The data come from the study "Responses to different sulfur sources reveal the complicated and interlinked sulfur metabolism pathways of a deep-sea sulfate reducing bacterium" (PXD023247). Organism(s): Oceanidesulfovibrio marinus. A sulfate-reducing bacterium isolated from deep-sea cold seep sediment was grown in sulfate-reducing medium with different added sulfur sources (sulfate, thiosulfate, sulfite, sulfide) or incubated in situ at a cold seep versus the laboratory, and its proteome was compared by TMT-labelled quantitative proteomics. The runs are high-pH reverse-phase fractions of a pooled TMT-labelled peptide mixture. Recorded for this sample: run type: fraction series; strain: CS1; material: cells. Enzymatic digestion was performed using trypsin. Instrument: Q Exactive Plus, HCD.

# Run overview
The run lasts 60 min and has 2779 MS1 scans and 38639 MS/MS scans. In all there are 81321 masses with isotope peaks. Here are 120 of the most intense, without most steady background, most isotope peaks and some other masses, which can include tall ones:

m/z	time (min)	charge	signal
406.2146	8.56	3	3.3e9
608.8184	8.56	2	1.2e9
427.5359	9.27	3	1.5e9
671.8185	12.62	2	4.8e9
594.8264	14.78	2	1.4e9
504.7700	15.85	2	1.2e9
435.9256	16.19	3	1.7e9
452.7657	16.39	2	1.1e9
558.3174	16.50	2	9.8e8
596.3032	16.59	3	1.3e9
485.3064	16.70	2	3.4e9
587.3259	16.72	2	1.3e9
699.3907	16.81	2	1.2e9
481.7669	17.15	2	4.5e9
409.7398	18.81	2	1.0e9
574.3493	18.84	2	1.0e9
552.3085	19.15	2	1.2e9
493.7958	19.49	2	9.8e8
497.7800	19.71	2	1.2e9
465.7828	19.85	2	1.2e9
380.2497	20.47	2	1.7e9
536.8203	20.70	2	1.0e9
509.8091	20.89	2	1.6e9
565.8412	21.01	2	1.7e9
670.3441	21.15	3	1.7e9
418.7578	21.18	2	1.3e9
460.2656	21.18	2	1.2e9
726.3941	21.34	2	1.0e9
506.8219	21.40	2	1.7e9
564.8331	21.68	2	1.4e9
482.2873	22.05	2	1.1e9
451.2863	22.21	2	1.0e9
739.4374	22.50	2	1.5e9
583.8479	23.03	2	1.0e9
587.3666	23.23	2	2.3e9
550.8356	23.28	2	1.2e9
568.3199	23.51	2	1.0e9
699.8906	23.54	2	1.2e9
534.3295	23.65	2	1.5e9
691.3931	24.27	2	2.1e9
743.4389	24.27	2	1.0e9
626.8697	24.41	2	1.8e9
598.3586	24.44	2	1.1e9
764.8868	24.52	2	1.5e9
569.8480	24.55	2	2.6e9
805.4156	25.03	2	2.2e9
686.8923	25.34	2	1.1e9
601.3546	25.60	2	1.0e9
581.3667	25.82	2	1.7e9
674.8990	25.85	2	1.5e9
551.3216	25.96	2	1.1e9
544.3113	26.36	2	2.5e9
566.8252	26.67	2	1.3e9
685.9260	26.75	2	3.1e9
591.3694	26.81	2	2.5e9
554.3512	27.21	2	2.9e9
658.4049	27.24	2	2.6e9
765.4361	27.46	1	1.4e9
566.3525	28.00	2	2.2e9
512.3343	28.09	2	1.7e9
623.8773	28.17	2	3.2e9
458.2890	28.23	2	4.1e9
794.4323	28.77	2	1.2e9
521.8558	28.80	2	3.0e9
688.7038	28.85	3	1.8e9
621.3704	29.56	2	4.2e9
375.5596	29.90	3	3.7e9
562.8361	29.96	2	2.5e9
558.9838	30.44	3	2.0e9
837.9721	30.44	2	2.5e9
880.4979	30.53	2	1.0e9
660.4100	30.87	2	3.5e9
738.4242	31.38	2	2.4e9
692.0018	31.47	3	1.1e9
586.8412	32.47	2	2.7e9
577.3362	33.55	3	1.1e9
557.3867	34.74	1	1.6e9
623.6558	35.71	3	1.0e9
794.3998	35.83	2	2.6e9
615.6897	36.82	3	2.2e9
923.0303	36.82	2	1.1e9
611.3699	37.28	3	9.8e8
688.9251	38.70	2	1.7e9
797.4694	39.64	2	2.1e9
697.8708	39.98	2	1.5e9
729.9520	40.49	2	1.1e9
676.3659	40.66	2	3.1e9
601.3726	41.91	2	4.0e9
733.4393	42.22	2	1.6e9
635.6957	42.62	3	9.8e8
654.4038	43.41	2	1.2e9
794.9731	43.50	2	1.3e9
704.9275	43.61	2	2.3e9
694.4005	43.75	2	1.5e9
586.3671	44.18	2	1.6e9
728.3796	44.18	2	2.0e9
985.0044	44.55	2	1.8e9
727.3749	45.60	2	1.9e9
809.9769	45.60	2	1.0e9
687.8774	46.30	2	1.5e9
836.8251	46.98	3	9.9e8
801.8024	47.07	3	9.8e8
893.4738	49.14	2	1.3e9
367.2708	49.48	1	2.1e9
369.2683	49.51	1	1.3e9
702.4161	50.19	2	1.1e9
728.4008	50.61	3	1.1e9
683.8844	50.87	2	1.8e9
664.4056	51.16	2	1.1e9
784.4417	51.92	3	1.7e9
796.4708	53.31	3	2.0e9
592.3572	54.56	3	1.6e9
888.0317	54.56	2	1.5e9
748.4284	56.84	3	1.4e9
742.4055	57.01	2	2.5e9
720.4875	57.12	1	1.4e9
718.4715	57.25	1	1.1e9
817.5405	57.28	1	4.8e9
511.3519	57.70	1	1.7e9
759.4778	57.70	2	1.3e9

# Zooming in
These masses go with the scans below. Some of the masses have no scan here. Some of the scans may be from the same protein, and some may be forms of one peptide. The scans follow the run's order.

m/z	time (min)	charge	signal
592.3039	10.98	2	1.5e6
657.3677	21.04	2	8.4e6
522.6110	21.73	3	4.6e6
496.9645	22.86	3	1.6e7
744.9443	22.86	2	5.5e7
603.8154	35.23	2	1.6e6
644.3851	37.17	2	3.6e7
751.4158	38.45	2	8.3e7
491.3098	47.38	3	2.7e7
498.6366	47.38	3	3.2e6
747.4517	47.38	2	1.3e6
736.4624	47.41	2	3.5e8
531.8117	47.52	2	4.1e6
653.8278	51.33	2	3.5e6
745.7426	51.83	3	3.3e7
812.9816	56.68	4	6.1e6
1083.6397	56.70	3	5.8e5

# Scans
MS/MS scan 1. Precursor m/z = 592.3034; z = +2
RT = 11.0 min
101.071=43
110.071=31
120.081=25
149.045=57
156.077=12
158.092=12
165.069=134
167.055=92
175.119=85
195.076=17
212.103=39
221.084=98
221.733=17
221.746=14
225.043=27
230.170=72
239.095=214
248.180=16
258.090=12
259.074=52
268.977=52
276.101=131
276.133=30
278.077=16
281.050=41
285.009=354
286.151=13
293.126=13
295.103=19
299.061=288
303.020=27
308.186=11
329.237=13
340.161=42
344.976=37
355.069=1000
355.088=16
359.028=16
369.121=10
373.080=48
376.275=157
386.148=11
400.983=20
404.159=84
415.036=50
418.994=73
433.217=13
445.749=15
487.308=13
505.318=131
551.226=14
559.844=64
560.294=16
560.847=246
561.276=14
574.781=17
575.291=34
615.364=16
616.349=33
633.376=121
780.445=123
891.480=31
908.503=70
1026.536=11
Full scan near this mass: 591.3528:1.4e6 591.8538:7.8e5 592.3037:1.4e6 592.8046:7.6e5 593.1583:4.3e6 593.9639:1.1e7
Best candidate: M[Oxidation]QQFQEK[TMT6plex]
Conf.: 0.99
Source protein: OmpH family outer membrane protein (DQK91_20255, A0A6P1ZAS1)
Identified fragments: {"y1": 376.275, "b2": 276.101, "y2": 505.318, "y4": 780.445, "y3": 633.376, "b3": 404.159, "cleaved tag": 230.170, "y5": 908.503, "b2-NH3": 259.074, "Imm-Q": 101.071, "b3-CH4SO": 340.161, "b2-CH4SO": 212.103, "y3-NH3": 616.349, "y5-NH3": 891.480, "Imm-F": 120.081, "y3-H2O": 615.364, "y5-H2O^2+": 445.749, "b4": 551.226, "y2-H2O": 487.308, "b2-H2O": 258.090, "b3-H2O": 386.148}

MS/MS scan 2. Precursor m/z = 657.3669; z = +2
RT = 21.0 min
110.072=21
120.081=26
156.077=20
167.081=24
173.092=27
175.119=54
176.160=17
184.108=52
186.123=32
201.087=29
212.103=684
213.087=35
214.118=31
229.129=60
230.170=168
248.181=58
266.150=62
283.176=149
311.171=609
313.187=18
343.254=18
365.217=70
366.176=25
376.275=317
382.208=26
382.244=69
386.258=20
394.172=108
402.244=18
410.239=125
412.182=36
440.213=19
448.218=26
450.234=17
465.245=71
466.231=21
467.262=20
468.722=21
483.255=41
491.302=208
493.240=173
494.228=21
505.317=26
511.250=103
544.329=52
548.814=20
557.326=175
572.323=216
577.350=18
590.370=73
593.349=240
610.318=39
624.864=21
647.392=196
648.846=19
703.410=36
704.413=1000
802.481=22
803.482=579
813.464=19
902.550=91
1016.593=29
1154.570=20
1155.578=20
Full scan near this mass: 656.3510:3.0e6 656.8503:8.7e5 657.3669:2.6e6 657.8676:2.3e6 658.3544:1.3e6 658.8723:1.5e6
Best candidate: EAPNVVGGVDK[TMT6plex]
Conf.: 0.99
Source protein: NADH-quinone oxidoreductase subunit NuoB (nuoB, A0A6M4X5I3)
Identified fragments: {"y5": 704.413, "int. PN": 212.103, "int. PNV": 311.171, "y6": 803.482, "y1": 376.275, "y2": 491.302, "y4": 647.392, "y9^2+": 557.326, "b5-H2O": 493.240, "cleaved tag": 230.170, "int. PNVV": 410.239, "b4-H2O": 394.172, "b5": 511.250, "y7": 902.550, "y3": 590.370, "int. PN-CO": 184.108, "a5": 483.255, "b6": 610.318, "b4": 412.182, "int. NV-CO": 186.123, "int. NV": 214.118, "y8": 1016.593, "b2": 201.087, "a2": 173.092, "int. APNV": 382.208, "b5-NH3": 494.228, "int. PNVVG": 467.262, "y9-NH3^2+": 548.814, "y6^2+": 402.244, "int. NVV": 313.187}

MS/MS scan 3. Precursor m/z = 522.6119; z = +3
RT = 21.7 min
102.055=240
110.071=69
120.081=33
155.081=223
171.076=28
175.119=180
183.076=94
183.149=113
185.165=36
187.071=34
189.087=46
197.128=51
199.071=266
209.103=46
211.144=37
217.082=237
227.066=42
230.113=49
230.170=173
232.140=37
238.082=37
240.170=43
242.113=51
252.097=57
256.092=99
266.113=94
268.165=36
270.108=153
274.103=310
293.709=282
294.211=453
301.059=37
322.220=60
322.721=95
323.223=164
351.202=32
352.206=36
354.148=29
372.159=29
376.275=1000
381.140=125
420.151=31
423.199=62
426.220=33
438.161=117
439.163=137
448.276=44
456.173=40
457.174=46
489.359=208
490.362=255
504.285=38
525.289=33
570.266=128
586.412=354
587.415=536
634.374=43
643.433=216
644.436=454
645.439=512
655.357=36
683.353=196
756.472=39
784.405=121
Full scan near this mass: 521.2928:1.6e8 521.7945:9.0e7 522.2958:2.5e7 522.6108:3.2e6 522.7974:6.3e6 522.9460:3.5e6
Best candidate: HADVFLVTGTVNHR
Conf.: 0.80
Source protein: NADH-quinone oxidoreductase subunit NuoB (nuoB, A0A6M4X5I3), if the peptide is right
Identified fragments: {"b6": 683.353, "y1": 175.119, "b5": 570.266, "y7": 784.405, "Imm-H": 110.071, "b4": 423.199, "b2": 209.103, "a6": 655.357, "y3": 426.220, "y4": 525.289, "Imm-F": 120.081}

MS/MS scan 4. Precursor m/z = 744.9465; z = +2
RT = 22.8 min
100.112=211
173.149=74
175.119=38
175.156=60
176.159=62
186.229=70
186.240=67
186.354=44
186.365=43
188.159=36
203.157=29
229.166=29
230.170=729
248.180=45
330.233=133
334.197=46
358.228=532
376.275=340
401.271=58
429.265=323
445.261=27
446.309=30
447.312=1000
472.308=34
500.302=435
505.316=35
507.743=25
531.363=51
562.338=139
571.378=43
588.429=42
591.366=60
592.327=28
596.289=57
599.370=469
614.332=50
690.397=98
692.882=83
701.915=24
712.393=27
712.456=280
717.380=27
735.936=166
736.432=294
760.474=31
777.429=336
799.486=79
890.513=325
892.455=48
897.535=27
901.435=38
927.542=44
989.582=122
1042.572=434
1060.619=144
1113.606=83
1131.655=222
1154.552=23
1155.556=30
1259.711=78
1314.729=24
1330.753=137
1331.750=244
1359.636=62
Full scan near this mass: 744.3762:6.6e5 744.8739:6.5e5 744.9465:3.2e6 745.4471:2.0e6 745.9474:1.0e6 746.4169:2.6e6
Best candidate: [TMT6plex]-QAAVLSQDAK[TMT6plex]
Conf.: 0.99
Source protein: OmpH family outer membrane protein (DQK91_20255, A0A6P1ZAS1)
Identified fragments: {"y2": 447.312, "cleaved tag": 230.170, "b1": 358.228, "b4": 599.370, "b3": 500.302, "b8": 1042.572, "y1": 376.275, "y5": 777.429, "y6": 890.513, "b2": 429.265, "parent-NH3^2+": 736.432, "b5": 712.456, "y9": 1131.655, "parent-H2O^2+": 735.936, "y8": 1060.619, "y3": 562.338, "a1": 330.233, "y7": 989.582, "y4": 690.397, "b9": 1113.606, "b6": 799.486, "a2": 401.271, "b7": 927.542, "a4": 571.378, "a3": 472.308}

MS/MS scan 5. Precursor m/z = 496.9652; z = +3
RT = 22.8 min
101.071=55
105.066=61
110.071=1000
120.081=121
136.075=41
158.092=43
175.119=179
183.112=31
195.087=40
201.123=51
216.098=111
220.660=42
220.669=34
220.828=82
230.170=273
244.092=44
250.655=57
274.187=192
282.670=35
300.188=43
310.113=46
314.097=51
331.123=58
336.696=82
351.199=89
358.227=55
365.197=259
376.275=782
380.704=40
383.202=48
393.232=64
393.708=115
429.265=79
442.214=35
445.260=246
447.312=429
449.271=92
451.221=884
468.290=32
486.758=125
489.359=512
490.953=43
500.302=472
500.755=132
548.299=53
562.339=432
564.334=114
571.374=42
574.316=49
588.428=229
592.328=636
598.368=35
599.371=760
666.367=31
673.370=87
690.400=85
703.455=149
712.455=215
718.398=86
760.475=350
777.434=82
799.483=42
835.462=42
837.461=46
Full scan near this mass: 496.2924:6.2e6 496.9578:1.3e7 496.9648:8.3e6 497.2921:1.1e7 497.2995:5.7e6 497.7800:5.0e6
The same neutral mass as scan 4, at another charge and at about the same time. Recurring here: that scan's b4, b5, b6, y1, y2, y3, y4 and y5.
Best candidate: [TMT6plex]-QAAVLSQDAK[TMT6plex]
Conf.: 0.99
Source protein: OmpH family outer membrane protein (DQK91_20255, A0A6P1ZAS1)
Identified fragments: {"y1": 376.275, "b4": 599.371, "b3": 500.302, "y3": 562.339, "y2": 447.312, "cleaved tag": 230.170, "b5": 712.455, "y4-NH3": 673.370, "y4": 690.400, "y5": 777.434, "y4-H2O^2+": 336.696, "b2": 429.265, "int. SQD": 331.123, "Imm-Q": 101.071, "b1": 358.227, "a4": 571.374, "b6": 799.483, "y5-NH3^2+": 380.704}

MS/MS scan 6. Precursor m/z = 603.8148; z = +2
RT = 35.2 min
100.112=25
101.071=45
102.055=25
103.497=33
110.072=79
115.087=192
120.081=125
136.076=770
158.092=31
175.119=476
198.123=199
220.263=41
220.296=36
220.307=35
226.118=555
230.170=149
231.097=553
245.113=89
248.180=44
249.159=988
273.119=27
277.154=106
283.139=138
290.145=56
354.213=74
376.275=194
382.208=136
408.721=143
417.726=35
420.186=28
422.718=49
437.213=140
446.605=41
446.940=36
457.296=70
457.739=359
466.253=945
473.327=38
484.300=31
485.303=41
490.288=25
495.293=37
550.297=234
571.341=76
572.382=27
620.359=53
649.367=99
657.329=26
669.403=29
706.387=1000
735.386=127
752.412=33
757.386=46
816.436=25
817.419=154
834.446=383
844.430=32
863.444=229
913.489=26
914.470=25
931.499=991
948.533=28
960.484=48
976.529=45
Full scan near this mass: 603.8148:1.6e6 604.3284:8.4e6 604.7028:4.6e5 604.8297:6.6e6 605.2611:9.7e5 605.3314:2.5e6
Best candidate: [TMT6plex]-NLYDQIPD
Conf.: 0.45
Source protein: NADH-quinone oxidoreductase subunit NuoB (nuoB, A0A6M4X5I3), if the peptide is right
Identified fragments: {"Imm-Y": 136.076, "y2": 231.097, "b5": 863.444, "cleaved tag": 230.170, "b4": 735.386, "b2": 457.296, "b3": 620.359, "Imm-Q": 101.071, "b6": 976.529, "a6": 948.533}

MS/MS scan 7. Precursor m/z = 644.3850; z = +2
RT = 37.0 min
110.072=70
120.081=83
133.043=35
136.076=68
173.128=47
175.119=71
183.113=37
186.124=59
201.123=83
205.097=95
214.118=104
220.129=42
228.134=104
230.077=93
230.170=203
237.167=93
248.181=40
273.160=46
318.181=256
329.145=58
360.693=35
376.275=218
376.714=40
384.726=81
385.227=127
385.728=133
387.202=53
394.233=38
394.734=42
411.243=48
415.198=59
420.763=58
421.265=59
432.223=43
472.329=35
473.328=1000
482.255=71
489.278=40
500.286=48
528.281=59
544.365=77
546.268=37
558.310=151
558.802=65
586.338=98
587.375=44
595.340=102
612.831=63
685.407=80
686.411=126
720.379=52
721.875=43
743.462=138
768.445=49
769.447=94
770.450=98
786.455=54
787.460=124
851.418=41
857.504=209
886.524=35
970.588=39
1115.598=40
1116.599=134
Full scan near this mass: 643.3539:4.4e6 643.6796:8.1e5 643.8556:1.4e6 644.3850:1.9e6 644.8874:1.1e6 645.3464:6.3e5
Best candidate: FGIINVGNPK[TMT6plex]
Conf.: 0.99
Source protein: NADH-quinone oxidoreductase subunit NuoB (nuoB, A0A6M4X5I3)
Identified fragments: {"y2": 473.328, "b3": 318.181, "y1": 376.275, "y6": 857.504, "cleaved tag": 230.170, "y5": 743.462, "b2": 205.097, "Imm-F": 120.081, "b5-NH3": 528.281, "y3": 587.375, "y7": 970.588}

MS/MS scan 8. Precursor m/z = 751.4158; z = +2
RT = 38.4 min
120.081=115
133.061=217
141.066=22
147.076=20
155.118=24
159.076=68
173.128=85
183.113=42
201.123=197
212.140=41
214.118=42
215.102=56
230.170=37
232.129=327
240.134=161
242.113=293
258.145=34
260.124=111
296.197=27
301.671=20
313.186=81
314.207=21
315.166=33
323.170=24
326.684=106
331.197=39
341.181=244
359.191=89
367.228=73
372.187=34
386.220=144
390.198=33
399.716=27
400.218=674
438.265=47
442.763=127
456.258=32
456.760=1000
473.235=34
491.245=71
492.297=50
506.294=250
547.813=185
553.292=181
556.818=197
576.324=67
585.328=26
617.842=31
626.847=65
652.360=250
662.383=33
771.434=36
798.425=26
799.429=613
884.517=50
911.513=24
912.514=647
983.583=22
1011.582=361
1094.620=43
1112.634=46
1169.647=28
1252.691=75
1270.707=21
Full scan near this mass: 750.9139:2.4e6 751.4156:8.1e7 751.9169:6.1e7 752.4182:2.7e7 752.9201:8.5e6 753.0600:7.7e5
Best candidate: [TMT6plex]-HADVFLVTGTVN
Conf.: 0.99
Source protein: NADH-quinone oxidoreductase subunit NuoB (nuoB, A0A6M4X5I3)
Identified fragments: {"b6^2+": 456.760, "b6": 912.514, "b5": 799.429, "b7": 1011.582, "y2": 232.129, "int. TGT-H2O": 242.113, "b7^2+": 506.294, "b4": 652.360, "y1": 133.061, "int. VT": 201.123, "b8^2+": 556.818, "b8-H2O^2+": 547.813, "b3": 553.292, "int. VTG-H2O": 240.134, "Imm-F": 120.081, "int. TGT": 260.124, "int. VTGT": 359.191, "int. VT-CO": 173.128, "b10-H2O": 1252.691, "b1": 367.228, "y5": 491.245, "int. TG": 159.076, "b9-H2O^2+": 576.324, "b10-H2O^2+": 626.847, "y2-NH3": 215.102, "a6": 884.517, "b2": 438.265, "b8": 1112.634, "b8-H2O": 1094.620, "y2-H2O": 214.118, "int. VT-H2O": 183.113, "cleaved tag": 230.170, "a5": 771.434, "y5-H2O": 473.235, "y4-H2O": 372.187, "int. VTG": 258.145, "y4": 390.198, "y3-H2O": 315.166, "b9": 1169.647, "int. LVT-H2O": 296.197, "b9^2+": 585.328, "a7": 983.583, "int. TG-H2O": 141.066, "int. LVT": 314.207, "b10": 1270.707}

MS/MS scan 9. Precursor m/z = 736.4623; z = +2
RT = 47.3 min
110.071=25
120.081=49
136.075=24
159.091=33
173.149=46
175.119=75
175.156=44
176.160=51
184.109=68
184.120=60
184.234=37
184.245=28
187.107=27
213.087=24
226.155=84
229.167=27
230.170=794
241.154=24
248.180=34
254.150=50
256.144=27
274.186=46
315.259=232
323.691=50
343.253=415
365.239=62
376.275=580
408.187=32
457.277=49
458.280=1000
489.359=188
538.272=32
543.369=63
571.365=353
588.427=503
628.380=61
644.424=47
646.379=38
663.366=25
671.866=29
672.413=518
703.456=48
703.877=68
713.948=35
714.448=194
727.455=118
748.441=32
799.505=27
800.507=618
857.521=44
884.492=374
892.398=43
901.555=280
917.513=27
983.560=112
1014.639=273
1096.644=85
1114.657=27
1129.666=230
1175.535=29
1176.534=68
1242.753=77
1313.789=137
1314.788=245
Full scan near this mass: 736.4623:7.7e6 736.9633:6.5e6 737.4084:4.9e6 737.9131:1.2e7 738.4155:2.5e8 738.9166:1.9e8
Best candidate: [TMT6plex]-IDITPDVLK[TMT6plex]
Conf.: 0.99
Source protein: OmpH family outer membrane protein (DQK91_20255, A0A6P1ZAS1)
Identified fragments: {"b2": 458.280, "cleaved tag": 230.170, "y5": 800.507, "y1": 376.275, "b4": 672.413, "y3": 588.427, "b1": 343.253, "b6": 884.492, "b3": 571.365, "y6": 901.555, "y7": 1014.639, "a1": 315.259, "y8": 1129.666, "y2": 489.359, "parent-H2O^2+": 727.455, "b7": 983.560, "b8": 1096.644, "a3": 543.369, "y4": 703.456, "int. PD": 213.087}

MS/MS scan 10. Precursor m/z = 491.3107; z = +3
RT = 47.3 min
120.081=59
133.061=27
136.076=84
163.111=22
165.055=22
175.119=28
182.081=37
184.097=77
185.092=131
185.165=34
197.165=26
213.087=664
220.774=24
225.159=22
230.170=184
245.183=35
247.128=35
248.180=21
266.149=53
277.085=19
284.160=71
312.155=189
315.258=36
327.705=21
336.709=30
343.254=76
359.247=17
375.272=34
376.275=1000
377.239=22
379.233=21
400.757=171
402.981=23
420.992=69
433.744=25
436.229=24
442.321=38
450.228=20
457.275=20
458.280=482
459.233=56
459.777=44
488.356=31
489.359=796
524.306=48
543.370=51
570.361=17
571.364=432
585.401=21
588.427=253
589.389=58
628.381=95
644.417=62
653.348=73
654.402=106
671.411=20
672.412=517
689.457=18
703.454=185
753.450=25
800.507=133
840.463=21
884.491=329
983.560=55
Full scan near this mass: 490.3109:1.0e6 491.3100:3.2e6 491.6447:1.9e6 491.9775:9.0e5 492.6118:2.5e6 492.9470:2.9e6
The same neutral mass as scan 9, in a different charge state and at about the same time. Shared peaks include scan 9's b4, b6, b7, y1, y2, y3, y4 and y5.
Best candidate: [TMT6plex]-IDITPDVLK[TMT6plex]
Conf.: 0.99
Source protein: OmpH family outer membrane protein (DQK91_20255, A0A6P1ZAS1)
Identified fragments: {"y1": 376.275, "y2": 489.359, "int. PD": 213.087, "b4": 672.412, "b2": 458.280, "b3": 571.364, "b6": 884.491, "y3": 588.427, "int. PDV": 312.155, "y4": 703.454, "cleaved tag": 230.170, "y5^2+": 400.757, "y5": 800.507, "int. PD-CO": 185.092, "b4-H2O": 654.402, "b1": 343.254, "a4": 644.417, "b7": 983.560, "a3": 543.370, "a1": 315.258, "y2^2+": 245.183, "y1-NH3": 359.247}

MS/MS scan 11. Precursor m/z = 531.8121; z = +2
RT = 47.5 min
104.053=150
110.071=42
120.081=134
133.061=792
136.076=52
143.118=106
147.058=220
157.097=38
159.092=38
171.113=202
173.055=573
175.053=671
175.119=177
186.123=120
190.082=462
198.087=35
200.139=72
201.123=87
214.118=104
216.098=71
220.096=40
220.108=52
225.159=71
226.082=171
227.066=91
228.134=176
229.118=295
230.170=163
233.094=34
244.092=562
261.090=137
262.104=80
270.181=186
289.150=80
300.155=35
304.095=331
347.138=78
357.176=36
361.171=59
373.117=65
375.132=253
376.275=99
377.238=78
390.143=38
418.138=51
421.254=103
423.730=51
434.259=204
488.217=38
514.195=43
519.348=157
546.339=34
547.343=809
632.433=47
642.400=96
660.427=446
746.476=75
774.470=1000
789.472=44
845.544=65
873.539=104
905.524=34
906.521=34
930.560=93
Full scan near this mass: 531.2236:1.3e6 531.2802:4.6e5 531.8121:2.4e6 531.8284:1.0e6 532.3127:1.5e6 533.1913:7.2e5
Best candidate: [TMT6plex]-FGIINVGN
Conf.: 0.99
Source protein: NADH-quinone oxidoreductase subunit NuoB (nuoB, A0A6M4X5I3)
Identified fragments: {"b5": 774.470, "b3": 547.343, "y1": 133.061, "y2-NH3": 173.055, "y2": 190.082, "b4": 660.427, "b2": 434.259, "int. GI": 171.113, "int. IN": 228.134, "cleaved tag": 230.170, "a3": 519.348, "Imm-F": 120.081, "int. NV-CO": 186.123, "int. GI-CO": 143.118, "int. NV": 214.118, "b6": 873.539, "b7": 930.560, "y3": 289.150, "b1": 377.238, "a5": 746.476, "int. IN-CO": 200.139, "a6": 845.544, "a4": 632.433, "int. VG": 157.097}

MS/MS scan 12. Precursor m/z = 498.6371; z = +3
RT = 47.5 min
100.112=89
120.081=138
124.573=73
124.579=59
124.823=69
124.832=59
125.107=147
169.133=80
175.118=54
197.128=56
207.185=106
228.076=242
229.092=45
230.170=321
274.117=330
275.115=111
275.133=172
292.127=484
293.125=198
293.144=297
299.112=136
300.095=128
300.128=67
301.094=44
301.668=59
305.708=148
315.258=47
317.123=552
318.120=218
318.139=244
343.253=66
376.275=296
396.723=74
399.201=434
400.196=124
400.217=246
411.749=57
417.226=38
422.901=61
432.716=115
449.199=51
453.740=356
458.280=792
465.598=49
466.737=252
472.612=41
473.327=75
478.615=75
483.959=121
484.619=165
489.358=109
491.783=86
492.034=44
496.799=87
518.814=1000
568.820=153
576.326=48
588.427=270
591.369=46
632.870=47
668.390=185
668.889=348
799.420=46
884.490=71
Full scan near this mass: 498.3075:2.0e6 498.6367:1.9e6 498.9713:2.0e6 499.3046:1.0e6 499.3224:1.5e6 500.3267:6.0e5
Relative to scan 10, this peptide measures about 21.98 Da heavier. The peaks in common include that scan's b1, b2, y1, y2 and y3. Shifted by that mass, divided by the ion's charge: that scan's y5^2+ to 411.749.
Best candidate: [TMT6plex]-IDITPDVLK[TMT6plex] with a sodium ion in place of a proton (+21.982 Da) (unlocalised)
Conf.: 0.90
Source protein: OmpH family outer membrane protein (DQK91_20255, A0A6P1ZAS1)
Identified fragments: {"y7^2+": 518.814, "b2": 458.280, "cleaved tag": 230.170, "y1": 376.275, "y3": 588.427, "y2": 489.358, "b1": 343.253, "y5^2+": 411.749, "int. ITPD[Cation:Na]": 449.199, "y8^2+": 576.326, "a1": 315.258}

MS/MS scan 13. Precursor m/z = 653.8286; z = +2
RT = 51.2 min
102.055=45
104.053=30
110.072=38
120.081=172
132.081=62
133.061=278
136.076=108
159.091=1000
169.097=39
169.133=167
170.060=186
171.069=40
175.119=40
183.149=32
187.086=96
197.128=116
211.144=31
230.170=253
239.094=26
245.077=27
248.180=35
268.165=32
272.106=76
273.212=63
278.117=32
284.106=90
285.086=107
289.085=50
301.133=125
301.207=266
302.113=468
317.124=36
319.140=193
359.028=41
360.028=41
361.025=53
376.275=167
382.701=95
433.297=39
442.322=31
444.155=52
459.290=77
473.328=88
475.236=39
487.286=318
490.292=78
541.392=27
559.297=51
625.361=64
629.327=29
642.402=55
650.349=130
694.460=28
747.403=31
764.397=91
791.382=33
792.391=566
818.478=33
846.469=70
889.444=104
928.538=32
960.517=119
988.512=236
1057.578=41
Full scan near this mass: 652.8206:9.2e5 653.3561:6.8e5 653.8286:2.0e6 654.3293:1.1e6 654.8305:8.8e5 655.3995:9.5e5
Best candidate: not identified

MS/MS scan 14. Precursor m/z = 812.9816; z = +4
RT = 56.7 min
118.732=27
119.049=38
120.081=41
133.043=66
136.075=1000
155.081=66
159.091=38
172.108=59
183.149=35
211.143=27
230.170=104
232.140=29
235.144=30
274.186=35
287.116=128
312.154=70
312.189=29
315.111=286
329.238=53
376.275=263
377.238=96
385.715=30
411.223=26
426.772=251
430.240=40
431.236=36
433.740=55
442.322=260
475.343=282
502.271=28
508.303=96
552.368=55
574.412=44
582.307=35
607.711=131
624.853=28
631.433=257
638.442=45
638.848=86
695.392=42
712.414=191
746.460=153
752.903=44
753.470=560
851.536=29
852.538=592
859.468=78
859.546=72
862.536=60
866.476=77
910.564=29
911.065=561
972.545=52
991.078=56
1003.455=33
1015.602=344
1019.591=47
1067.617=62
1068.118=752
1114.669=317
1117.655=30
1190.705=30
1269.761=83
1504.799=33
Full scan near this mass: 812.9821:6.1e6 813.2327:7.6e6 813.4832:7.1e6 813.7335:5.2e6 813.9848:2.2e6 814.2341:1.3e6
Best candidate: [TMT6plex]-VIPVDVYVPGC[Carbamidomethyl]PPK[TMT6plex]PEAIIDGVVK[TMT6plex]
Conf.: 0.99
Source protein: NADH-quinone oxidoreductase subunit NuoB (nuoB, A0A6M4X5I3)
Identified fragments: {"Imm-Y": 136.075, "y16^2+": 1068.118, "b6": 852.538, "y13^2+": 911.065, "b5": 753.470, "b7": 1015.602, "b8": 1114.669, "int. PGC[Carbamidomethyl]": 315.111, "y2": 475.343, "y1": 376.275, "b2": 442.322, "y4": 631.433, "y16^3+": 712.414, "y5": 746.460, "y13^3+": 607.711, "cleaved tag": 230.170, "y10": 1269.761, "int. PGC[Carbamidomethyl]PPK[TMT6plex]": 866.476, "y6": 859.546, "int. PVD": 312.154, "int. PG": 155.081, "Imm-C(cam)": 133.043, "y12^2+": 862.536, "y14^2+": 991.078, "int. PPK[TMT6plex]": 552.368, "b1": 329.238, "y15^2+": 1019.591, "b4": 638.442, "y3": 574.412, "int. IP-CO": 183.149, "y17^2+": 1117.655, "int. IP": 211.143, "int. PVDV": 411.223}

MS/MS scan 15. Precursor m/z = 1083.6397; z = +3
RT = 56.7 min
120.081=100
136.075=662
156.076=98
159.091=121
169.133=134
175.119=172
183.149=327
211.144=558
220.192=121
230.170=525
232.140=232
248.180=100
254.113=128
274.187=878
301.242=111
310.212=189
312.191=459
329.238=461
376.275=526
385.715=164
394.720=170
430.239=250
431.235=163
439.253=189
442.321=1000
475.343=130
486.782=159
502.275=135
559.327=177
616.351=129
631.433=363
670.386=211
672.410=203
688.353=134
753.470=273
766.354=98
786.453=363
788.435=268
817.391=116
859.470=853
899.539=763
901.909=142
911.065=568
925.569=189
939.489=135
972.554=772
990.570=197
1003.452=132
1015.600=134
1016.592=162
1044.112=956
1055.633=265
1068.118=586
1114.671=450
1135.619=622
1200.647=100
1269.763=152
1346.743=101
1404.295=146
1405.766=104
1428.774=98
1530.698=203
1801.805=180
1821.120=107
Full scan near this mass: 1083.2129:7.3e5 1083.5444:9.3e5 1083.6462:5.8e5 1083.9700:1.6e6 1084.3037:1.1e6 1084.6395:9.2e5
Same neutral mass as scan 14, in a different charge state and at about the same time. The peaks in common include scan 14's b7, b8, y1, y2, y4, y10, y13^2+ and y16^2+.
Best candidate: [TMT6plex]-VIPVDVYVPGC[Carbamidomethyl]PPK[TMT6plex]PEAIIDGVVK[TMT6plex]
Conf.: 0.90
Source protein: NADH-quinone oxidoreductase subunit NuoB (nuoB, A0A6M4X5I3)
Identified fragments: {"b2": 442.321, "Imm-Y": 136.075, "y16^2+": 1068.118, "y13^2+": 911.065, "y1": 376.275, "cleaved tag": 230.170, "b1": 329.238, "b8": 1114.671, "y4": 631.433, "b5": 753.470, "b14^2+": 990.570, "int. IPV": 310.212, "y10": 1269.763, "y22^2+": 1404.295, "b7": 1015.600, "y2": 475.343, "a1": 301.242, "y13": 1821.120, "b11": 1428.774}

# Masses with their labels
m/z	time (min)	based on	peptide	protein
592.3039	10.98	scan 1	M[Oxidation]QQFQEK[TMT6plex]	OmpH family outer membrane protein (A0A6P1ZAS1)
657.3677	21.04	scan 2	EAPNVVGGVDK[TMT6plex]	nuoB
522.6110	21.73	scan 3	HADVFLVTGTVNHR (uncertain)	nuoB, if the peptide is right
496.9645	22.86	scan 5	[TMT6plex]-QAAVLSQDAK[TMT6plex]	OmpH family outer membrane protein (A0A6P1ZAS1)
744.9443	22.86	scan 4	[TMT6plex]-QAAVLSQDAK[TMT6plex]	OmpH family outer membrane protein (A0A6P1ZAS1)
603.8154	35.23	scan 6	[TMT6plex]-NLYDQIPD (only a guess)	nuoB, if the peptide is right
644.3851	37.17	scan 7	FGIINVGNPK[TMT6plex]	nuoB
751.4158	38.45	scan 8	[TMT6plex]-HADVFLVTGTVN	nuoB
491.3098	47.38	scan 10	[TMT6plex]-IDITPDVLK[TMT6plex]	OmpH family outer membrane protein (A0A6P1ZAS1)
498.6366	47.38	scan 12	[TMT6plex]-IDITPDVLK[TMT6plex] + a sodium ion in place of a proton (+21.982 Da) (site open)	OmpH family outer membrane protein (A0A6P1ZAS1)
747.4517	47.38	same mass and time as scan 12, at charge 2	[TMT6plex]-IDITPDVLK[TMT6plex], carrying a sodium ion in place of a proton (+21.982 Da) at an undetermined site	OmpH family outer membrane protein (A0A6P1ZAS1)
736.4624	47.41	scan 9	[TMT6plex]-IDITPDVLK[TMT6plex]	OmpH family outer membrane protein (A0A6P1ZAS1)
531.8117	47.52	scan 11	[TMT6plex]-FGIINVGN	nuoB
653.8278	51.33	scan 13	no label	-
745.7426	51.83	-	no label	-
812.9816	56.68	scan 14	[TMT6plex]-VIPVDVYVPGC[Carbamidomethyl]PPK[TMT6plex]PEAIIDGVVK[TMT6plex]	nuoB
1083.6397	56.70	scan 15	[TMT6plex]-VIPVDVYVPGC[Carbamidomethyl]PPK[TMT6plex]PEAIIDGVVK[TMT6plex]	nuoB

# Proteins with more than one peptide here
- Scans 1, 4, 5, 9, 10 and 12: 3 peptides of OmpH family outer membrane protein (DQK91_20255, A0A6P1ZAS1). These scans cover residues 75-84, 102-108 and 155-163 of its 169 residues.
- Scans 2, 7, 8, 11, 14 and 15: 5 peptides of NADH-quinone oxidoreductase subunit NuoB (nuoB, A0A6M4X5I3). These scans cover residues 46-67 and 102-136 of its 147 residues. Scans 3 and 6 may belong here too.